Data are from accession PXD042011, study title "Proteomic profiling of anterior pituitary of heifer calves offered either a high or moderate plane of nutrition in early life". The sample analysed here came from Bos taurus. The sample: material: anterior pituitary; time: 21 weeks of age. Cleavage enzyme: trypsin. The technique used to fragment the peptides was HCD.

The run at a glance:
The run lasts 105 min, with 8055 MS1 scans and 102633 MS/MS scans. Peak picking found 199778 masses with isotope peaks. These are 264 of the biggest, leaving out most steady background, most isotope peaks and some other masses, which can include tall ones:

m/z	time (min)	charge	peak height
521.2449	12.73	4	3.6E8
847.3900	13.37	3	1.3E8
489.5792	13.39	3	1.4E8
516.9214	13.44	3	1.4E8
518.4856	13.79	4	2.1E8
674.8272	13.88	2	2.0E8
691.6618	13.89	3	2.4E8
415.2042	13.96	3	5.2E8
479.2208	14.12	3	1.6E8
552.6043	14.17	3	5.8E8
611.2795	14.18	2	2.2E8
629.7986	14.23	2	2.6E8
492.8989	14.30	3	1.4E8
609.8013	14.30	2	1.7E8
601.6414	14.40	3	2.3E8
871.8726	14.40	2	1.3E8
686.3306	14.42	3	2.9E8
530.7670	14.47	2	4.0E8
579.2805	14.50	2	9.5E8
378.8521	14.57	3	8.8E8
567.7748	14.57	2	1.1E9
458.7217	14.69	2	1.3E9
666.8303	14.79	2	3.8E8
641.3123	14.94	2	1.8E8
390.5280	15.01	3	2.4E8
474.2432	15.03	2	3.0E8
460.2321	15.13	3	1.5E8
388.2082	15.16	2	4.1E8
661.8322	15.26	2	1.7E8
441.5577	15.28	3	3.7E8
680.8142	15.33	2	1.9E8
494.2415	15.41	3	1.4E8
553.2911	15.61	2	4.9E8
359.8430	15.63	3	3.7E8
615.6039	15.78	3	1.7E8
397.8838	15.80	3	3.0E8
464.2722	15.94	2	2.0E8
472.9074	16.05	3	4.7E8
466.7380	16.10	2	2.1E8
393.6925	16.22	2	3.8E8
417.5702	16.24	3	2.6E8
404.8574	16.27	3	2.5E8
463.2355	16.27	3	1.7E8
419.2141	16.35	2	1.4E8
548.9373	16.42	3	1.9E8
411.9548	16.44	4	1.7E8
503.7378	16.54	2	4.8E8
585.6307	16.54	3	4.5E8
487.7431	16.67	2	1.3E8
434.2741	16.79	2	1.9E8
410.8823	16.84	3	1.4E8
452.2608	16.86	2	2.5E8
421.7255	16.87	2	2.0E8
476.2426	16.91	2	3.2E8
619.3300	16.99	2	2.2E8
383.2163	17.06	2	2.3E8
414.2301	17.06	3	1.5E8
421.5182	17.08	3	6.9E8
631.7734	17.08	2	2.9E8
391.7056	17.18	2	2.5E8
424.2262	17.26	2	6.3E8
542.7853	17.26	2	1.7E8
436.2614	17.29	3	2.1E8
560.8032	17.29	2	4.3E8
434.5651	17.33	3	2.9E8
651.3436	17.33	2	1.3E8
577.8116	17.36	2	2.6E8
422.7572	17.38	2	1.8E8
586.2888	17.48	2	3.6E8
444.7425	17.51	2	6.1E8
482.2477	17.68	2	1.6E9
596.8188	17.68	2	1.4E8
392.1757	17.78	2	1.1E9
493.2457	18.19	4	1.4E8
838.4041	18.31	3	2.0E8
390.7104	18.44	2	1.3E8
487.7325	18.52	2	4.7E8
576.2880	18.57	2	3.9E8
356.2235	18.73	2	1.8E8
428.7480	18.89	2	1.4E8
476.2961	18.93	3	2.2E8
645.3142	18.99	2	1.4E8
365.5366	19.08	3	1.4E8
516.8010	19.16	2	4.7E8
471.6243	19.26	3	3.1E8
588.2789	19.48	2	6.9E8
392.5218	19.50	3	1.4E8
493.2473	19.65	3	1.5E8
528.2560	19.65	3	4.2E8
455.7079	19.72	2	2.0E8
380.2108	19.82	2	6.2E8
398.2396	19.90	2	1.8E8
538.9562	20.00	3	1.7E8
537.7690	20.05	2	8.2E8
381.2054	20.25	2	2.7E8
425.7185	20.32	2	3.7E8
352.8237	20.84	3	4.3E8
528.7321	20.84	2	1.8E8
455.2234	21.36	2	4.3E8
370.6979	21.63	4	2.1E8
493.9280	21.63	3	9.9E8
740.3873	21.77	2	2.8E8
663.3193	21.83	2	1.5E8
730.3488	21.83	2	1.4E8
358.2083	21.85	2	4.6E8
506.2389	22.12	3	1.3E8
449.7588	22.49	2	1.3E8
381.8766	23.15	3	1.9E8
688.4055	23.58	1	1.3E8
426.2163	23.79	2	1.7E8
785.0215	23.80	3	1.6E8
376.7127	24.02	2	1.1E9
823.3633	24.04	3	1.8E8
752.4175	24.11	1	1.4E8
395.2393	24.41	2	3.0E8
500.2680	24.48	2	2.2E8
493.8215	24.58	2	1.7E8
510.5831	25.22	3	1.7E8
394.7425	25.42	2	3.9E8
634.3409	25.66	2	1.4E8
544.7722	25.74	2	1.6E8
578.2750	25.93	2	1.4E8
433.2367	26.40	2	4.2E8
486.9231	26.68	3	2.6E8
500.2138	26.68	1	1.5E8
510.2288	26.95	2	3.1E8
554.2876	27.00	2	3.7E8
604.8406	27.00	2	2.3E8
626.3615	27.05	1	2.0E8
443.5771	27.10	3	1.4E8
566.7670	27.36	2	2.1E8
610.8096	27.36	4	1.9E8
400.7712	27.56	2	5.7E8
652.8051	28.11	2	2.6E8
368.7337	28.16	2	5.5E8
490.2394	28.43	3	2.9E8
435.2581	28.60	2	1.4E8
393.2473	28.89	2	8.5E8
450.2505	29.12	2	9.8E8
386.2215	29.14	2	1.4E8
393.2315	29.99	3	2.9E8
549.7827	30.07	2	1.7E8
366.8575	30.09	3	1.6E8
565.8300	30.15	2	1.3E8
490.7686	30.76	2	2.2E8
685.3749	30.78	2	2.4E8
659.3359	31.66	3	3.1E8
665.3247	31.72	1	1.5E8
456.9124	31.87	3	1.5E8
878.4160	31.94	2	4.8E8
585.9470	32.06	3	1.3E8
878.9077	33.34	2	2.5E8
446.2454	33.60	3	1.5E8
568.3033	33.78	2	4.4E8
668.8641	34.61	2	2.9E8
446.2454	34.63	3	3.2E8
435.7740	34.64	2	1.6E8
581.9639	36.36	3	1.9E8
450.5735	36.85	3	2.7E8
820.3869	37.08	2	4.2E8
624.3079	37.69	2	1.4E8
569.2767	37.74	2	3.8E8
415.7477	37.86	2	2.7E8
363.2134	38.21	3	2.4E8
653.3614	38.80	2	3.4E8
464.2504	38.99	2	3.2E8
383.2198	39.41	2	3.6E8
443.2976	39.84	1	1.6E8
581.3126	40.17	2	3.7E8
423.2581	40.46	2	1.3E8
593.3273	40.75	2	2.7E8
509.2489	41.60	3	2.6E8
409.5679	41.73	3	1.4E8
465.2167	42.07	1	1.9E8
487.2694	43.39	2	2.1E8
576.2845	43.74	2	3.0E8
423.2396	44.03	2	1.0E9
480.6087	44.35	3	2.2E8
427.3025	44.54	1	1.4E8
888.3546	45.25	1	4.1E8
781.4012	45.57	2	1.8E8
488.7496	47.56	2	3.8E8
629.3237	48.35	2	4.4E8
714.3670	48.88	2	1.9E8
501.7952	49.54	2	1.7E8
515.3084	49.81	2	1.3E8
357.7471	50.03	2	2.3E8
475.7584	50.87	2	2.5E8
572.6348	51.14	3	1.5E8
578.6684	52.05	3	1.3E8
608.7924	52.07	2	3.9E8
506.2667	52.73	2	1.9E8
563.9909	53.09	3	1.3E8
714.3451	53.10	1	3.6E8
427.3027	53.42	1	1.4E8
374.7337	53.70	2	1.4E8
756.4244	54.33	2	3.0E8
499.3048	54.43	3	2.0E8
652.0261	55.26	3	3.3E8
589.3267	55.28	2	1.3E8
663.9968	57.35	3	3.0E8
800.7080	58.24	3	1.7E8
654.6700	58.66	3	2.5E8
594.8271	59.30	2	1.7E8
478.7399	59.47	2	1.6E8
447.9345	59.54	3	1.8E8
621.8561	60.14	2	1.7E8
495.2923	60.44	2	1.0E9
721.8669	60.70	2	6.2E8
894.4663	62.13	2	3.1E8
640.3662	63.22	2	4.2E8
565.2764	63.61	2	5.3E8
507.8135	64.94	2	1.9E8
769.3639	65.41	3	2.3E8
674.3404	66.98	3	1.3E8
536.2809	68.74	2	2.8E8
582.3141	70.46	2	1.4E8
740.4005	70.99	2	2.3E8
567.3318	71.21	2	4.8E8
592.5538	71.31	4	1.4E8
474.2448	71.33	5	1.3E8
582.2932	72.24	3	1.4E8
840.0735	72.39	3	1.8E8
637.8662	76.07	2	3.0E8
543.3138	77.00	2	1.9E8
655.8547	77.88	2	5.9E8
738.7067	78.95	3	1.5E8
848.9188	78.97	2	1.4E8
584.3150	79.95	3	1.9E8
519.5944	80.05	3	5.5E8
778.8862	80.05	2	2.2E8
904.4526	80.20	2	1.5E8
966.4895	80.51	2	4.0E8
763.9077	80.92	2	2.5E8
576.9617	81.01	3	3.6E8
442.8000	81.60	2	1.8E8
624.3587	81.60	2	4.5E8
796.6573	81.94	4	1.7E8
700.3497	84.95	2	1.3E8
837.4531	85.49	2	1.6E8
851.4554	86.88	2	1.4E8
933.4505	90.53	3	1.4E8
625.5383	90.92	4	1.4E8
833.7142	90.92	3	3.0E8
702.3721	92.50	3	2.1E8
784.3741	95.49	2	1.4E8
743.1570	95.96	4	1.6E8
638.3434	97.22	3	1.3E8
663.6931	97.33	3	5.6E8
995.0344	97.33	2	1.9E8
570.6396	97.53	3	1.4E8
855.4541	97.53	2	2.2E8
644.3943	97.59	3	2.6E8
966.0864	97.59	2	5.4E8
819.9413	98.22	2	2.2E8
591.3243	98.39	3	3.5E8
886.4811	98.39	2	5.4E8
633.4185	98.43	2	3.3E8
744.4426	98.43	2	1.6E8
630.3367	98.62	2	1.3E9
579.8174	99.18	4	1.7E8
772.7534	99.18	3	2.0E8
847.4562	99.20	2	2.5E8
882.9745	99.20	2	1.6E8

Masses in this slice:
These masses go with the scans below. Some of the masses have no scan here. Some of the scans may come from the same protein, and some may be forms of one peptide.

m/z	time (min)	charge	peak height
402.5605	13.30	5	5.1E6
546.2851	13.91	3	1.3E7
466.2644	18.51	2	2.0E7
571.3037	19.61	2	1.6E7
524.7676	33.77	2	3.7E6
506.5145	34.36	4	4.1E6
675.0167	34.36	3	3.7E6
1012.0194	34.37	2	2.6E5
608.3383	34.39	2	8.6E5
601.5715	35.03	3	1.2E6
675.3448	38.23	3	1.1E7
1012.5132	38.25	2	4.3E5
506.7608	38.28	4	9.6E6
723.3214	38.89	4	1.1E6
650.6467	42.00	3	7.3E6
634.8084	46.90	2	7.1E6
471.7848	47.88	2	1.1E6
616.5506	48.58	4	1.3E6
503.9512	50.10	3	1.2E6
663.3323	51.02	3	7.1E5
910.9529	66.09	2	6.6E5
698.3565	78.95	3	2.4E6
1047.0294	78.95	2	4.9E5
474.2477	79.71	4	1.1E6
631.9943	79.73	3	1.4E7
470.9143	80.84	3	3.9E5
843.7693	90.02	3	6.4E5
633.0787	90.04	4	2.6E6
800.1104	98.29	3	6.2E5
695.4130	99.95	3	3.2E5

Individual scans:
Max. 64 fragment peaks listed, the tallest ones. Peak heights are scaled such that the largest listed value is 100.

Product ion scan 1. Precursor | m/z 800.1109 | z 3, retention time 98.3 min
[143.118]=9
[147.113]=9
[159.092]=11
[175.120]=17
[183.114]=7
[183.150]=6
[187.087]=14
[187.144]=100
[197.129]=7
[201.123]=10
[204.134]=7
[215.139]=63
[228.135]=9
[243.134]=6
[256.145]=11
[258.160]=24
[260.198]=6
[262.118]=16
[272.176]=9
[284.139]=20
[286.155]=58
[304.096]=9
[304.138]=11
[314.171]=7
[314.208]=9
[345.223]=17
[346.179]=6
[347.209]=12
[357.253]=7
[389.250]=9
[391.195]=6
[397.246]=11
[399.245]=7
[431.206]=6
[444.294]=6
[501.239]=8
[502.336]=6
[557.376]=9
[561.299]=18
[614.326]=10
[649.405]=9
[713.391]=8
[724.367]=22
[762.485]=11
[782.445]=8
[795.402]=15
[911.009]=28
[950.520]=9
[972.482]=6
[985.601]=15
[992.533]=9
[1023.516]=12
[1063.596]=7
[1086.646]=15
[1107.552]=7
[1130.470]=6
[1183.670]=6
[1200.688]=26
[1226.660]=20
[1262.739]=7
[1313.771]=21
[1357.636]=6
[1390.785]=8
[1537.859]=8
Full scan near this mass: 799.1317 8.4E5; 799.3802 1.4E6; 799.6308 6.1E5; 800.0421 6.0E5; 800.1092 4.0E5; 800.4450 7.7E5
Assignments:
147.113 y1
159.092 immonium W
187.144 a2
197.129 b2-18
215.139 b2
314.208 b3
389.250 y3
397.246 b4-18
431.206 PWF internal
502.336 y4
649.405 y5
762.485 y6
911.009 y15^2+
992.533 y16^2+
1262.739 y11
1390.785 y12
1537.859 y13
Sequence: TIVTYPWFQNSSVILFLNKK (0.99)
Protein: Guanine nucleotide-binding protein subunit alpha-11 (GNA11, P38409)
Likely interfering peptide: VWINTSDIILVGLR (2+), giving y1 175.120, b2 286.155, y3 345.223, y4 444.294, y5 557.376, b5 614.326, y9 985.601, y10 1086.646, y11 1200.688, y12 1313.771

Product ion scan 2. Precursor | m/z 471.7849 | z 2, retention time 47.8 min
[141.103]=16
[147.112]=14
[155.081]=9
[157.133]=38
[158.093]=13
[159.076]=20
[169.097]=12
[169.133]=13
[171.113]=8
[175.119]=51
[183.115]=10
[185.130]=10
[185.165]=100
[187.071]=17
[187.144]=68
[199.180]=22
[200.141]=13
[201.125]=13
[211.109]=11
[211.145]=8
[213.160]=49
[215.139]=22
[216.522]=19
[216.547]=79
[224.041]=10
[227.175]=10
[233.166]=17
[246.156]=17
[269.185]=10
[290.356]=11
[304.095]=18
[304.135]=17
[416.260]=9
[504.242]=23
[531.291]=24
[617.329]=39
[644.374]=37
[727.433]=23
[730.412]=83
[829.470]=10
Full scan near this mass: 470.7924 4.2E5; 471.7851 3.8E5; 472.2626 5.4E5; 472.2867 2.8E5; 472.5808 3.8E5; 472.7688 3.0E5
Assignments:
158.093 y1-17
175.119 y1
185.165 a2
213.160 b2
246.156 y2
504.242 y4
617.329 y5
730.412 y6
829.470 y7
Sequence: LVLLEEAR (0.99)
Protein: Ciliary rootlet coiled-coil, rootletin (CROCC, E1BBS9)

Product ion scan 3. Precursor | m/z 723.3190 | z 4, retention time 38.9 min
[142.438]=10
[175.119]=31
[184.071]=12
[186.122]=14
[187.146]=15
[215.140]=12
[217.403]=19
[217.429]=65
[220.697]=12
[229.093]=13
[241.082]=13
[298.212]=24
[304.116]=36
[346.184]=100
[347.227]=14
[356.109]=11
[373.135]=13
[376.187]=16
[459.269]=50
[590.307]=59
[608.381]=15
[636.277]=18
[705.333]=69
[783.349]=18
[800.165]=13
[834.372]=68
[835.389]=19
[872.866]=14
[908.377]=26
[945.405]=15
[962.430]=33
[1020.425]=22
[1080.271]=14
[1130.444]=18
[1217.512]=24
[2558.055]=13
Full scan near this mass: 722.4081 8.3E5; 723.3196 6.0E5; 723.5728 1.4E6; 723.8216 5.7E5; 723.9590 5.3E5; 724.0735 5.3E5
Assignments:
175.119 y1
187.146 a2
215.140 b2
304.116 DTS internal
346.184 y3
373.135 EEN internal
459.269 y4
590.307 y5
705.333 y6
834.372 y7
872.866 b15^2+
908.377 b16^2+
945.405 y8-17
962.430 y8
1020.425 b18-17^2+
Sequence: LTDTSKDEENHEESEALQEDMLGNR (0.90)
Protein: Cell division cycle and apoptosis regulator protein 1 (CCAR1, Q17R04)

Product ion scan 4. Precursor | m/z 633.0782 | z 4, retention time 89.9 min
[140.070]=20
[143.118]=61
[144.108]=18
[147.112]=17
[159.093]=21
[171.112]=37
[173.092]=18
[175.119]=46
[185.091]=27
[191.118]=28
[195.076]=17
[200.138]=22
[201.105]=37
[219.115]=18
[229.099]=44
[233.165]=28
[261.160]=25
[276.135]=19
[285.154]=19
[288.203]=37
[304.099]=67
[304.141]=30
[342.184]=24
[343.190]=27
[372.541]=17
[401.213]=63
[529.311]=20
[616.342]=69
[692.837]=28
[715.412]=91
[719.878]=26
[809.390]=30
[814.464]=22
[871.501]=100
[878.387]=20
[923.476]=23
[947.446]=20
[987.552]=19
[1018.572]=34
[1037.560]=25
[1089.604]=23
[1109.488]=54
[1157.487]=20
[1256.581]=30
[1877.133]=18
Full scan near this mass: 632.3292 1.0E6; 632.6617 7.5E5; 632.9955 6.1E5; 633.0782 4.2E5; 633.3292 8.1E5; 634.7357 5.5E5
Assignments:
143.118 a2
171.112 b2
175.119 y1
191.118 AF-28 internal
219.115 AF internal
233.165 FL-28 internal
261.160 FL internal
276.135 AFG internal
285.154 b3
401.213 y3
529.311 y4
616.342 y5
715.412 y6
814.464 y7
871.501 y8
1018.572 y9
1089.604 y10
1109.488 b10
1256.581 b11
Sequence: VANILHDDC(cam)AFLAAFGVVSKPER (0.99)
Protein: Endoplasmic reticulum resident protein 44 (ERP44, Q3T0L2)

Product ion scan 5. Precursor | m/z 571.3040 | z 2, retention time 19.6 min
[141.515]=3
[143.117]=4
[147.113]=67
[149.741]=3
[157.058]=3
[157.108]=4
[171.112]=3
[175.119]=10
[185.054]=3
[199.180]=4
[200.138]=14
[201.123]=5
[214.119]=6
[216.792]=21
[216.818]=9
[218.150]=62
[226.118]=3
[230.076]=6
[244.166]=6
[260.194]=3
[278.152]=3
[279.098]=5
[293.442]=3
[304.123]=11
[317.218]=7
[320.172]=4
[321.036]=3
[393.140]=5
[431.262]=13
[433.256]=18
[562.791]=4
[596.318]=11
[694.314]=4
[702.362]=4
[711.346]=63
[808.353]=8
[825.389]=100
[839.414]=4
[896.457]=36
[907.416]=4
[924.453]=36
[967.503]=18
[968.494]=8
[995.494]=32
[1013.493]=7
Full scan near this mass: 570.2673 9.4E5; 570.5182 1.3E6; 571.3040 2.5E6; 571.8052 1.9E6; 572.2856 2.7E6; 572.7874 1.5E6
Assignments:
143.117 VA-28 internal
147.113 y1
171.112 VA internal
200.138 y2-18
201.123 y2-17
214.119 NV internal
218.150 y2
230.076 DN internal
279.098 YD internal
317.218 y3
320.172 b2
393.140 YDN internal
431.262 y4
433.256 b3
562.791 prec-17^2+
596.318 b4
694.314 b5-17
711.346 b5
825.389 b6
896.457 a7
924.453 b7
967.503 a8
995.494 b8
Sequence: RYIYDNVAK (0.99)
Protein: Reticulocalbin-1 (RCN1, G3N2L2)

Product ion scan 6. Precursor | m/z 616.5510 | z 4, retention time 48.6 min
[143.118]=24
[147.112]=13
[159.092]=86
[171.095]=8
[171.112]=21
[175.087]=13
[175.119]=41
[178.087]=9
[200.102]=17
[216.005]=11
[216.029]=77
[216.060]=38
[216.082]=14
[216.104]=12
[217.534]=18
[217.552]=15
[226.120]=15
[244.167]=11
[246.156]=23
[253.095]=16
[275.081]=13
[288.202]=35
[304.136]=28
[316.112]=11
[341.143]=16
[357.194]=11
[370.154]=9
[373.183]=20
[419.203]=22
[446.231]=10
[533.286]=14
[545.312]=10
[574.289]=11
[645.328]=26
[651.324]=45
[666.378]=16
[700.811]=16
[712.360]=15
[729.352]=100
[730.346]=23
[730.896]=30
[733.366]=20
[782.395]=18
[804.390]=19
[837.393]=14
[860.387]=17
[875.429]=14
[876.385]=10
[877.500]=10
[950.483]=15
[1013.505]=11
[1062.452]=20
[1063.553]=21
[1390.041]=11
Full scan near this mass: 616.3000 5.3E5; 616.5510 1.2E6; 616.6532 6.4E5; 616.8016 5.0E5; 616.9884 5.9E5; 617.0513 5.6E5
Assignments:
159.092 immonium W
175.119 y1
246.156 y2
341.143 PQD internal
357.194 y3-18
419.203 b6^2+
446.231 y4
574.289 y5
645.328 y6
651.324 b5
700.811 y12^2+
782.395 y7
837.393 b6
950.483 b7
1063.553 b8
Sequence: DEIRHWILPQDYDHAQAEAR (0.99)
Protein: Reticulocalbin-1 (RCN1, G3N2L2)

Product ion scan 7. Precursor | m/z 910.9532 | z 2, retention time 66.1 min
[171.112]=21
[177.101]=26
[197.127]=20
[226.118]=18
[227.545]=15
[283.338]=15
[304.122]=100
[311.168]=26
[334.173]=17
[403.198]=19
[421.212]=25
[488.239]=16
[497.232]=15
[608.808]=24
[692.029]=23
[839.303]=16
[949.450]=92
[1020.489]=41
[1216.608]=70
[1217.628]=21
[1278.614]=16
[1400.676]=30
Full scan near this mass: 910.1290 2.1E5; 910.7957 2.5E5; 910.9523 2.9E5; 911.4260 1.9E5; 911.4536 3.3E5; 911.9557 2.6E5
Assignments:
171.112 GL internal
197.127 PV internal
226.118 PQ internal
334.173 b3
403.198 b4-18
608.808 y12^2+
949.450 y9
1020.489 y10
1216.608 y12
Sequence: YGLSPSPVAPQMFGNAGK (0.90)
Protein: Sterol carrier protein 2 (SCP2, P07857)

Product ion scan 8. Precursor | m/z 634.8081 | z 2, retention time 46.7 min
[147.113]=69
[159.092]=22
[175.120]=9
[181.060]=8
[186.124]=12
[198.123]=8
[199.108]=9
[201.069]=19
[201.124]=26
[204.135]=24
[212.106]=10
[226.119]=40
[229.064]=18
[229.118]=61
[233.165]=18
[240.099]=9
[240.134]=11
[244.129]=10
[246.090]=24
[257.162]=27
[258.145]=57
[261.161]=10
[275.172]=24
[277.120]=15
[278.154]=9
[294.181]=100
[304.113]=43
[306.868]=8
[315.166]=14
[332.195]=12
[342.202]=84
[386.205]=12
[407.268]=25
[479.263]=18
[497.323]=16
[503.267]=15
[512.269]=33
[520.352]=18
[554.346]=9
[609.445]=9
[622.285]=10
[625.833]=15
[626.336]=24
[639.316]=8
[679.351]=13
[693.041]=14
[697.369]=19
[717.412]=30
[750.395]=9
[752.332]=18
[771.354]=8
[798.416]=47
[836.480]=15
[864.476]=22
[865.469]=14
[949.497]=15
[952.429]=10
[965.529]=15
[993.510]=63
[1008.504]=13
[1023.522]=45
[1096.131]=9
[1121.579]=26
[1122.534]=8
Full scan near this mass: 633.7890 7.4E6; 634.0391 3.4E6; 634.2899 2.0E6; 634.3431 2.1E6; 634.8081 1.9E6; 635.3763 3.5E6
Assignments:
147.113 y1
186.124 y2-18
204.135 y2
229.064 b2-17
246.090 b2
315.166 y3-17
332.195 y3
479.263 y4
503.267 y9-18^2+
512.269 y9^2+
626.336 y5
697.369 y6
798.416 y7
1023.522 y9
Sequence: MNPQTAFFQGK (0.99)
Protein: Sterol carrier protein 2 (SCP2, P07857)

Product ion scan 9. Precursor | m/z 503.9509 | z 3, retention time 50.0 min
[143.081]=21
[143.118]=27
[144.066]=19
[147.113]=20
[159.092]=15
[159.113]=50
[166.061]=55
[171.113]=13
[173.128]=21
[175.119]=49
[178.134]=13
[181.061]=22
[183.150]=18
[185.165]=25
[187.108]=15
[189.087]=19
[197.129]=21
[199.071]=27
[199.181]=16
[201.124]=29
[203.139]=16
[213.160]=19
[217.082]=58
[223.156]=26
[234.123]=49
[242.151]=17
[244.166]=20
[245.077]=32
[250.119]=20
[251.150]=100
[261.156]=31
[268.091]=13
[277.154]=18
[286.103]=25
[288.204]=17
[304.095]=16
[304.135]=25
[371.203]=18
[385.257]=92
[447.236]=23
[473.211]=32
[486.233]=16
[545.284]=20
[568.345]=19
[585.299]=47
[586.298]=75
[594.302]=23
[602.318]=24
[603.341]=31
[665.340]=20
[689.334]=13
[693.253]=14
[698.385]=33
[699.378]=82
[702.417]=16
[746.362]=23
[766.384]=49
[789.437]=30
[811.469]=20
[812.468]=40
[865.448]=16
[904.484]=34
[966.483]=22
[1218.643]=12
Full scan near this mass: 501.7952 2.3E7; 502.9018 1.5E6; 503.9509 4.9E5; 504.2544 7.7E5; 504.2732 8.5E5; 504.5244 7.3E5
Assignments:
147.113 y1
371.203 y3
473.211 b4
486.233 y4
585.299 y5
586.298 b5
698.385 y6
699.378 b6
811.469 y7
812.468 b7
Sequence: RNSDLLLLVDSHK (0.99)
Protein: Protein GOLM2 (GOLM2, A2VE10)

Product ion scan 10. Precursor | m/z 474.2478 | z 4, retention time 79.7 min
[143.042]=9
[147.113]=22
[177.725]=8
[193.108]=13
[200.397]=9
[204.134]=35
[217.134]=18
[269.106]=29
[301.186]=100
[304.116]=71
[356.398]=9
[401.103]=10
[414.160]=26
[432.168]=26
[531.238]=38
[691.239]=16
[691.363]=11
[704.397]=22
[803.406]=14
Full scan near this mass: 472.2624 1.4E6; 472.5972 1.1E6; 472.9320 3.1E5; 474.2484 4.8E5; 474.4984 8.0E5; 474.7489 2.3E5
Assignments:
147.113 y1
204.134 y2
269.106 b2
301.186 y3
414.160 b3-18
432.168 b3
531.238 b4
Sequence: HMYVFGDFRDVLIPGK (0.90)
Protein: Endoplasmic reticulum resident protein 44 (ERP44, Q3T0L2)

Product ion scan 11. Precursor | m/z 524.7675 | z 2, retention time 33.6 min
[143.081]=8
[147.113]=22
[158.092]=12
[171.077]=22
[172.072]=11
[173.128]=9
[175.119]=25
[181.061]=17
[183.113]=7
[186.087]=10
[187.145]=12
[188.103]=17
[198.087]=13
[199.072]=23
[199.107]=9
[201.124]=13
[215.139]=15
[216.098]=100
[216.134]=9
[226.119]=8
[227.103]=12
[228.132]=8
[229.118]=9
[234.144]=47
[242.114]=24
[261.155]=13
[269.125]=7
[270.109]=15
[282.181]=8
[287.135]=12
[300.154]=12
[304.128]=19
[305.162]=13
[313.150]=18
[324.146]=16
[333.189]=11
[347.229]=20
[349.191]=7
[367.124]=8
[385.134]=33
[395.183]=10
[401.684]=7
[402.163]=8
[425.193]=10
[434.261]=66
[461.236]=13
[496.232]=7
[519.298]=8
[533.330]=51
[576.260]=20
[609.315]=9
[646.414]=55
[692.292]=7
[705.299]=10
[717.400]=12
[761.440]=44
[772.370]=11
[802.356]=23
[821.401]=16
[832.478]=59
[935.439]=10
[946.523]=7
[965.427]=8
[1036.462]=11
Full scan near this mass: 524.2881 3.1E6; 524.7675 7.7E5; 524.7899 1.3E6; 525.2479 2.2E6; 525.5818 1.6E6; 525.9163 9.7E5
Assignments:
147.113 y1
228.132 b2
349.191 y3
519.298 y5
821.401 y8
935.439 y9
Sequence: INGNMGLAMK (0.90)
Protein: Sterol carrier protein 2 (SCP2, P07857)
Likely interfering peptide: TNADLVSLSK (2+), giving b2 216.098, y2 234.144, b3 287.135, y3 347.229, b4 402.163, y4 434.261, y5 533.330, y6 646.414, y7 761.440, y8 832.478, y9 946.523

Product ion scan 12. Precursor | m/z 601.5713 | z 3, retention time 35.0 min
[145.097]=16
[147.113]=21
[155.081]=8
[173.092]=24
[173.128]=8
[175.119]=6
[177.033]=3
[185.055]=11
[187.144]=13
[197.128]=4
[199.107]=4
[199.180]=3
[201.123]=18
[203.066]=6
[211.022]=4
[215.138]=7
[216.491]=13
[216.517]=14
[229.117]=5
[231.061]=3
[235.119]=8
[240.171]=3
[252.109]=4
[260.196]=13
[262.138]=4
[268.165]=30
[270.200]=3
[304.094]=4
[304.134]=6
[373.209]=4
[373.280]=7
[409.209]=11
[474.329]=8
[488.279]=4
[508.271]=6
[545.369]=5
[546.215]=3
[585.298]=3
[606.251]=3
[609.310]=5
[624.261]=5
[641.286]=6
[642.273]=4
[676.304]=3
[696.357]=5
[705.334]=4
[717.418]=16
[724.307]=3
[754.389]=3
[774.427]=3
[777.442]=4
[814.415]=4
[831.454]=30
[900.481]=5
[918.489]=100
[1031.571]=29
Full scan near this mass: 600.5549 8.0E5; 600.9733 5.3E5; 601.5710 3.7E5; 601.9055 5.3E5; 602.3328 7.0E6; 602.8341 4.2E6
Assignments: nothing assigned
Sequence: no confident match

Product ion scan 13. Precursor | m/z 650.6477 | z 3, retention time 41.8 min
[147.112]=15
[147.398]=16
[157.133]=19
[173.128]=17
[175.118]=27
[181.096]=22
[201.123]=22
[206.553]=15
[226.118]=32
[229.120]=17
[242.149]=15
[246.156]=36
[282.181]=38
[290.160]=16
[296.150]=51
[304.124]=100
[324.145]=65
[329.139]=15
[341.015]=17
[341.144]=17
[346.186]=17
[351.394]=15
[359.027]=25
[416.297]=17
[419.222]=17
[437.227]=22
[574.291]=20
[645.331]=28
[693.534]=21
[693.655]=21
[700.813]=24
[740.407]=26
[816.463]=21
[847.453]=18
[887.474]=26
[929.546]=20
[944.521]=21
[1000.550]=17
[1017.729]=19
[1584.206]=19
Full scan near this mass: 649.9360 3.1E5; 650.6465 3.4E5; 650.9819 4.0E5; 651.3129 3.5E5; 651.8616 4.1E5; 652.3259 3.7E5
Relative to scan 6, the neutral mass is about 513.25 Da lighter. Shared peaks include that scan's y1, y2, y5, y6 and y12^2+. Shifted by that mass: that scan's b6 to 324.145 (b2 here), b7 to 437.227 (b3 here).
Assignments:
175.118 y1
246.156 y2
296.150 a2
324.145 b2
341.144 PQD internal
419.222 b3-18
437.227 b3
574.291 y5
645.331 y6
700.813 y12^2+
Sequence: HWILPQDYDHAQAEAR (0.90)
Protein: Reticulocalbin-1 (RCN1, G3N2L2)

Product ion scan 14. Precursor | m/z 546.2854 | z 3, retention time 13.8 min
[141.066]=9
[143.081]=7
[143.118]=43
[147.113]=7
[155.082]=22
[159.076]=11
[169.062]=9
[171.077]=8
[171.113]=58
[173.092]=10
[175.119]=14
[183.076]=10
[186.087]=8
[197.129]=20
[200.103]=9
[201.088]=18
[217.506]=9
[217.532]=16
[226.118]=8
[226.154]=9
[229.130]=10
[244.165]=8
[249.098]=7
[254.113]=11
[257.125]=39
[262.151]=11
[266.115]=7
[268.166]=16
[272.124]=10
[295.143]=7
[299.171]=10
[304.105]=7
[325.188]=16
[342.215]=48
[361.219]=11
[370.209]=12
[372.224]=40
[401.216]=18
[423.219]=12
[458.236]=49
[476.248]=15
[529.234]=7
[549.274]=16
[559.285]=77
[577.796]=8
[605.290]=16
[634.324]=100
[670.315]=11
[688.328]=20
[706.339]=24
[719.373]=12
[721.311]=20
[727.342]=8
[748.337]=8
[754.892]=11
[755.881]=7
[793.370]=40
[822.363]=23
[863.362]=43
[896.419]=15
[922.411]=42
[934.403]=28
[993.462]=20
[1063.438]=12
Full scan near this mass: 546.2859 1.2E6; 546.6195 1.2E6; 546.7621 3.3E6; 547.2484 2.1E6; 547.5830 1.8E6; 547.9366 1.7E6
Assignments: nothing assigned
Sequence: not identified
Some peaks fit a peptide that may have been co-isolated: VAESTEDVSR (2+), giving b2 171.113, y1 175.119, y2 262.151, y3 361.219, y4 476.248, y5 605.290, y6 706.339, y7 793.370, y8 922.411

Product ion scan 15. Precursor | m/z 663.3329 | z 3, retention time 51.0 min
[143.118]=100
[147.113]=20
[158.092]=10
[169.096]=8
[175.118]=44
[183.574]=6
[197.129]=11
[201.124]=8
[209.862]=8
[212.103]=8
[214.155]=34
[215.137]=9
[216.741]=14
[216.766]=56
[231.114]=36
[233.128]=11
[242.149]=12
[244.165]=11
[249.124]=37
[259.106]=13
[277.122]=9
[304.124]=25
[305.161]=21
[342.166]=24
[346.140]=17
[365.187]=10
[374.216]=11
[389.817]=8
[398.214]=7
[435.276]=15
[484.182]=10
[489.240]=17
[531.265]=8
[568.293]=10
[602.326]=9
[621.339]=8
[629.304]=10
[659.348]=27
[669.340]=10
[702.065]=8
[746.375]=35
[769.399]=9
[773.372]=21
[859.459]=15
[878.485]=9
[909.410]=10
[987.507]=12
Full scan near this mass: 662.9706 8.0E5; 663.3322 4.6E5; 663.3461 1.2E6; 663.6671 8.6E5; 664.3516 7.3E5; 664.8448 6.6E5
Assignments:
158.092 y1-17
175.118 y1
249.124 a2
259.106 b2-18
277.122 b2
346.140 b3-18
365.187 y7-17^2+
374.216 y3
489.240 y4
602.326 y5
659.348 y6
669.340 y12^2+
746.375 y7
769.399 y14^2+
859.459 y8
987.507 y9
Sequence: EFSSSLVNHQLSGIDQAR (0.99)
Protein: HBS1-like protein (HBS1L, A0A3Q1M492)

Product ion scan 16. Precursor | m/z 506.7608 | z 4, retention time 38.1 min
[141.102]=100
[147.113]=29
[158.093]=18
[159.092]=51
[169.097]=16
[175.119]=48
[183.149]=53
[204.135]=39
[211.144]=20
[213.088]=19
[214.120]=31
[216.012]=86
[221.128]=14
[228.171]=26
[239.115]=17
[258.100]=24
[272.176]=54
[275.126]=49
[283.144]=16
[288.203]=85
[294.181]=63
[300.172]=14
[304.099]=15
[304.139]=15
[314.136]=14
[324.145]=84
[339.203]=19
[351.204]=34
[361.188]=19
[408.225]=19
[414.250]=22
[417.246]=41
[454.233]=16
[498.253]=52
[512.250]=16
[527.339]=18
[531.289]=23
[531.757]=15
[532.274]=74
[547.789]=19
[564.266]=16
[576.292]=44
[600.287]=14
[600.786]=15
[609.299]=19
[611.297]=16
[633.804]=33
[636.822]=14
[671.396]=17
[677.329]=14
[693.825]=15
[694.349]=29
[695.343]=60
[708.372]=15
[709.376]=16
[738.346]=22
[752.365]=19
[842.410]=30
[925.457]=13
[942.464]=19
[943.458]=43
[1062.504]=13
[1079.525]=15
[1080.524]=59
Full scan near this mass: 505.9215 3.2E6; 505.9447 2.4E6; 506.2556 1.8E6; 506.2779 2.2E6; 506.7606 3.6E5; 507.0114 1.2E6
Assignments:
158.093 b2^2+
159.092 immonium W
175.119 y1
414.250 b3
498.253 y8^2+
512.250 y4
527.339 b4
547.789 y9^2+
576.292 y10^2+
633.804 y11^2+
671.396 b6
677.329 y12^2+
738.346 y6
925.457 b17^2+
Sequence: KWVLSGSN(deam)GVTRPEYSSR (0.98)
Protein: Thy-1 membrane glycoprotein (THY1, F6QMY2)

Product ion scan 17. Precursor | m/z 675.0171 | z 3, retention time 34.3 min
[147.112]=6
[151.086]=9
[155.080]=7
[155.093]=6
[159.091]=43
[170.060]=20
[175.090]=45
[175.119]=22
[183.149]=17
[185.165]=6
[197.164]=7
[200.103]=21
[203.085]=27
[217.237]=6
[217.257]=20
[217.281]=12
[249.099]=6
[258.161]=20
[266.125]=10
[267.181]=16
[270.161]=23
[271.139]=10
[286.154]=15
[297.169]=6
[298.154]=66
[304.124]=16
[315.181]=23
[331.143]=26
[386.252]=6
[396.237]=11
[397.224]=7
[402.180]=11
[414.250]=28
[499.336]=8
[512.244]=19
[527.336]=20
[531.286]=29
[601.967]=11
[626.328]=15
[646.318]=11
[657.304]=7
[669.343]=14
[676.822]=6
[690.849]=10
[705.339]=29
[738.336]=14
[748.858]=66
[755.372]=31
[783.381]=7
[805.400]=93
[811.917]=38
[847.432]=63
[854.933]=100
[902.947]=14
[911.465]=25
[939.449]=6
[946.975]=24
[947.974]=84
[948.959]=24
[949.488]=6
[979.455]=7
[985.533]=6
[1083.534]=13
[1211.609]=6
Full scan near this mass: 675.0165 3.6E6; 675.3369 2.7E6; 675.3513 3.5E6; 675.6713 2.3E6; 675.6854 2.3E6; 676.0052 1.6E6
Relative to scan 16, the neutral mass is about 0.98 Da lighter. Shared peaks include that scan's b3, b4, y1, y4 and y6. Shifted by that mass, divided by the ion's charge: scan 16's y12^2+ to 676.822.
Assignments:
159.091 immonium W
175.119 y1
258.161 WV-28 internal
271.139 NGV internal
286.154 WV internal
297.169 b2-18
298.154 b2-17
315.181 b2
386.252 a3
396.237 b3-18
397.224 b3-17
414.250 b3
499.336 a4
512.244 y4
527.336 b4
669.343 prec-17^3+
676.822 y12^2+
705.339 y13^2+
738.336 y6
748.858 y14^2+
805.400 y15^2+
854.933 y16^2+
911.465 b9-18
939.449 y17-17^2+
947.974 y17^2+
Sequence: KWVLSGSNGVTRPEYSSR (0.99)
Protein: Thy-1 membrane glycoprotein (THY1, F6QMY2)

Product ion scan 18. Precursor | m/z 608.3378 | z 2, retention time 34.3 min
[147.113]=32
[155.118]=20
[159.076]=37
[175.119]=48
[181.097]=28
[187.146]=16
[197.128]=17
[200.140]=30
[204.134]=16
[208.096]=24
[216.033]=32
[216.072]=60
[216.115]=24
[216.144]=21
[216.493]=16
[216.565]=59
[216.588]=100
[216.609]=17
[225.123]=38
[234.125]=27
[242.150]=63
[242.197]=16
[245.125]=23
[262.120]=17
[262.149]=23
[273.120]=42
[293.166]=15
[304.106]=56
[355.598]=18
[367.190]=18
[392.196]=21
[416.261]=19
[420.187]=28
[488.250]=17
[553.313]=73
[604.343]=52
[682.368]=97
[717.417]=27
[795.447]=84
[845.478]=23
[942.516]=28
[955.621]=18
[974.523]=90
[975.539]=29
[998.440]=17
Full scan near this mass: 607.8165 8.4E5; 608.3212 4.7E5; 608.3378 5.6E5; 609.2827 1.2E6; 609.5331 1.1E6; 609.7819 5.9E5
Assignments:
175.119 y1
225.123 b2-17
242.150 b2
245.125 y2-17
262.149 y2
604.343 y5
717.417 y6
845.478 y7
974.523 y8
Sequence: LQEQLTQLSR (0.99)
Protein: Ciliary rootlet coiled-coil, rootletin (CROCC, E1BBS9)

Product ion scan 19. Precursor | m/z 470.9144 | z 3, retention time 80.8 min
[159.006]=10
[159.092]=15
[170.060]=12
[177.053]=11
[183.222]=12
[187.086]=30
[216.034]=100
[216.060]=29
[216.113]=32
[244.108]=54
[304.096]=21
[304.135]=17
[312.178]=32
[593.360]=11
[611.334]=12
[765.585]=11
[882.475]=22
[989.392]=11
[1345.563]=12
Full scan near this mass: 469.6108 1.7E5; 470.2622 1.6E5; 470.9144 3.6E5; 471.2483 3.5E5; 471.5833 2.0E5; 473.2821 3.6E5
Assignments:
159.092 immonium W
216.113 a2
244.108 b2
312.178 y2
611.334 y5
882.475 y8
Sequence: GWVWSLAALDHR (0.90)
Protein: F-box/WD repeat-containing protein 9 (FBXW9, Q2T9T9)

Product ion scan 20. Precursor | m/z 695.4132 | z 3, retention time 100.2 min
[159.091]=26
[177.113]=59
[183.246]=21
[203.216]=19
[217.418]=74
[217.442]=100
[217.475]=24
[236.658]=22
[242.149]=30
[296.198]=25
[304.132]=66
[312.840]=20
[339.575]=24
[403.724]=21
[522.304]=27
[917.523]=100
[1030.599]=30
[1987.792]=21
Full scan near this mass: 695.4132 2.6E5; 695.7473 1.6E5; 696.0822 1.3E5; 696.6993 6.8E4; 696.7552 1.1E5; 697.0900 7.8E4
Assignments:
159.091 immonium W
296.198 b3-18
522.304 y4
917.523 y8
1030.599 y9
Sequence: ISLLLIQSWLGPLQFLSR (0.30) or AGLLQPPVRIVSQPQPARR as its M+1 isotope (0.20)
The fragments do not clearly separate these candidates.
Protein: Somatotropin (GH1, P01246), if the peptide is right

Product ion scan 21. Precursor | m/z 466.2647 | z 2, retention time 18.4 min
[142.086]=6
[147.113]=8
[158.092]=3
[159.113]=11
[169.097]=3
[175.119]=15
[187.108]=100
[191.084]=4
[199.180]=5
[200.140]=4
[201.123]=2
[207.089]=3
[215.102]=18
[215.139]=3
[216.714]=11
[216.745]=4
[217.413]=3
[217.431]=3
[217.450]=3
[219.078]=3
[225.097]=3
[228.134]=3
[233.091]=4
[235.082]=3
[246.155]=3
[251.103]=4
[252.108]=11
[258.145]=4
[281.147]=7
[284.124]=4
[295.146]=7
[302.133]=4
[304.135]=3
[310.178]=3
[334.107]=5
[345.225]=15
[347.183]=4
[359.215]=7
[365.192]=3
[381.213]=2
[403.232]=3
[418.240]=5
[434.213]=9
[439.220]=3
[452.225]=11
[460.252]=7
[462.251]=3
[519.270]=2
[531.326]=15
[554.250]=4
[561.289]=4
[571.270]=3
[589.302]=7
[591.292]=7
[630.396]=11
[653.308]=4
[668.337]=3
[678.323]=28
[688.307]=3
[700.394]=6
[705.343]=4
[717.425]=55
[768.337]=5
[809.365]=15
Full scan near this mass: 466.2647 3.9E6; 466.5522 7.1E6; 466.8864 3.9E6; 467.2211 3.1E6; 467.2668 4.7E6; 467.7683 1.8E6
Assignments:
147.113 y1
187.108 a2
215.102 b2
284.124 b3-18
302.133 b3
359.215 y6^2+
418.240 y3
531.326 y4
630.396 y5
700.394 y6-17
717.425 y6
Sequence: DVSVLRDK (0.99)
Protein: Thy-1 membrane glycoprotein (THY1, F6QMY2)

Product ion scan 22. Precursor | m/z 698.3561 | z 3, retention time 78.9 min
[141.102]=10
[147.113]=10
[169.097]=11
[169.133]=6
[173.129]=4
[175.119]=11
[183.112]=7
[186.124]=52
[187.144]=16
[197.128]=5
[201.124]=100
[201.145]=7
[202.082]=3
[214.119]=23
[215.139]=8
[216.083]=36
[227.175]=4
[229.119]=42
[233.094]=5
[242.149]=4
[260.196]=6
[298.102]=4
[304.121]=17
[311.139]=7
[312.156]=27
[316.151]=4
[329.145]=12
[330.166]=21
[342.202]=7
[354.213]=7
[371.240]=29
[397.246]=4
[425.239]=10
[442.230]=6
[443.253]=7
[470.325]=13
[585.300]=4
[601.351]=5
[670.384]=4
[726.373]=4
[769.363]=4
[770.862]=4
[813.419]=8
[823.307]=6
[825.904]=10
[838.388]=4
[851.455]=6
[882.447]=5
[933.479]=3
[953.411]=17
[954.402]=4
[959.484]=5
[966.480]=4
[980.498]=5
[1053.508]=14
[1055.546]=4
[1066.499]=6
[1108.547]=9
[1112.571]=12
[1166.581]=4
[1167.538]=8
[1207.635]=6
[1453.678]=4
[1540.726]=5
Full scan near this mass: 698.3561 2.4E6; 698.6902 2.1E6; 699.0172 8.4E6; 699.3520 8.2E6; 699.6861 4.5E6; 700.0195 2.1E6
Assignments:
169.133 VP-28 internal
175.119 y1
186.124 y3^2+
187.144 LT-28 internal
197.128 VP internal
201.124 a2
215.139 LT internal
227.175 IL internal
229.119 b2
242.149 LQ internal
312.156 b3-18
330.166 b3
354.213 y3-17
371.240 y3
425.239 b4-18
443.253 b4
601.351 y5
769.363 y13^2+
813.419 y7
825.904 y14^2+
882.447 y15^2+
980.498 y17-18^2+
1055.546 y9
1112.571 y10
1167.538 b10
Sequence: DLTILQC(cam)HGELDPMVPVR (0.99)
Protein: palmitoyl-protein hydrolase (LYPLA2, A0AAA9S0E0)
Likely interfering peptide: NVDLLSDMVQEHDEPILK (3+), giving y1 147.113, b2 214.119, y2 260.196, b3 329.145, b4 442.230, y7 851.455, y10 1207.635, y13 1540.726

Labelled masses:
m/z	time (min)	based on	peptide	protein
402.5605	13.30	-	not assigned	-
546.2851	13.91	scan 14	not assigned	-
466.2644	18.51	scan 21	DVSVLRDK	THY1
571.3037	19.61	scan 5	RYIYDNVAK	RCN1
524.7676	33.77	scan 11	INGNMGLAMK	SCP2
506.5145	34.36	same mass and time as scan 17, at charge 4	KWVLSGSNGVTRPEYSSR	THY1
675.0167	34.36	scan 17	KWVLSGSNGVTRPEYSSR	THY1
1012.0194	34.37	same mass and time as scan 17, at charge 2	KWVLSGSNGVTRPEYSSR	THY1
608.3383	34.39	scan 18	LQEQLTQLSR	CROCC
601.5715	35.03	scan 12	not assigned	-
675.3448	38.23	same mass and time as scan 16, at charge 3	KWVLSGSN(deam)GVTRPEYSSR	THY1
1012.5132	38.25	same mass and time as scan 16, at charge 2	KWVLSGSN(deam)GVTRPEYSSR	THY1
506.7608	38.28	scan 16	KWVLSGSN(deam)GVTRPEYSSR	THY1
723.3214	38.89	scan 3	LTDTSKDEENHEESEALQEDMLGNR	CCAR1
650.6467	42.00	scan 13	HWILPQDYDHAQAEAR	RCN1
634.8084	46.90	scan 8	MNPQTAFFQGK	SCP2
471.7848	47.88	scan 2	LVLLEEAR	CROCC
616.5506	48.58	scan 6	DEIRHWILPQDYDHAQAEAR	RCN1
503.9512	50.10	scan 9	RNSDLLLLVDSHK	GOLM2
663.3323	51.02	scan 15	EFSSSLVNHQLSGIDQAR	HBS1L
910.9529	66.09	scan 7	YGLSPSPVAPQMFGNAGK	SCP2
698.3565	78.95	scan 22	DLTILQC(cam)HGELDPMVPVR	LYPLA2
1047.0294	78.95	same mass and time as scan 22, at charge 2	DLTILQC(cam)HGELDPMVPVR	LYPLA2
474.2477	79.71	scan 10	HMYVFGDFRDVLIPGK	ERP44
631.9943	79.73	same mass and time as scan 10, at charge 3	HMYVFGDFRDVLIPGK	ERP44
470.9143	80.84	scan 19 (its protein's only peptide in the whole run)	GWVWSLAALDHR	FBXW9 (rests on one peptide)
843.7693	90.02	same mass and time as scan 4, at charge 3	VANILHDDC(cam)AFLAAFGVVSKPER	ERP44
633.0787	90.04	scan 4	VANILHDDC(cam)AFLAAFGVVSKPER	ERP44
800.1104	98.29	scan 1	TIVTYPWFQNSSVILFLNKK	GNA11
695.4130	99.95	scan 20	ISLLLIQSWLGPLQFLSR (only a guess)	GH1, if the peptide is right

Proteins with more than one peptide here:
- Scans 2 and 18: 2 peptides of Ciliary rootlet coiled-coil, rootletin (CROCC, E1BBS9). These scans cover residues 808-817 and 1223-1230 of its 1980 residues.
- Scans 4 and 10: 2 peptides of Endoplasmic reticulum resident protein 44 (ERP44, Q3T0L2). These scans cover residues 181-203 and 328-343 of its 406 residues.
- Scans 5, 6 and 13: 3 peptides of Reticulocalbin-1 (RCN1, G3N2L2). These scans cover residues 114-122 and 267-286 of its 331 residues.
- Scans 7, 8 and 11: 3 peptides of Sterol carrier protein 2 (SCP2, P07857). These scans cover residues 150-167, 508-518 and 521-530 of its 543 residues.
- Scans 16, 17 and 21: 2 peptides of Thy-1 membrane glycoprotein (THY1, F6QMY2). These scans cover residues 103-120 and 162-169 of its 204 residues.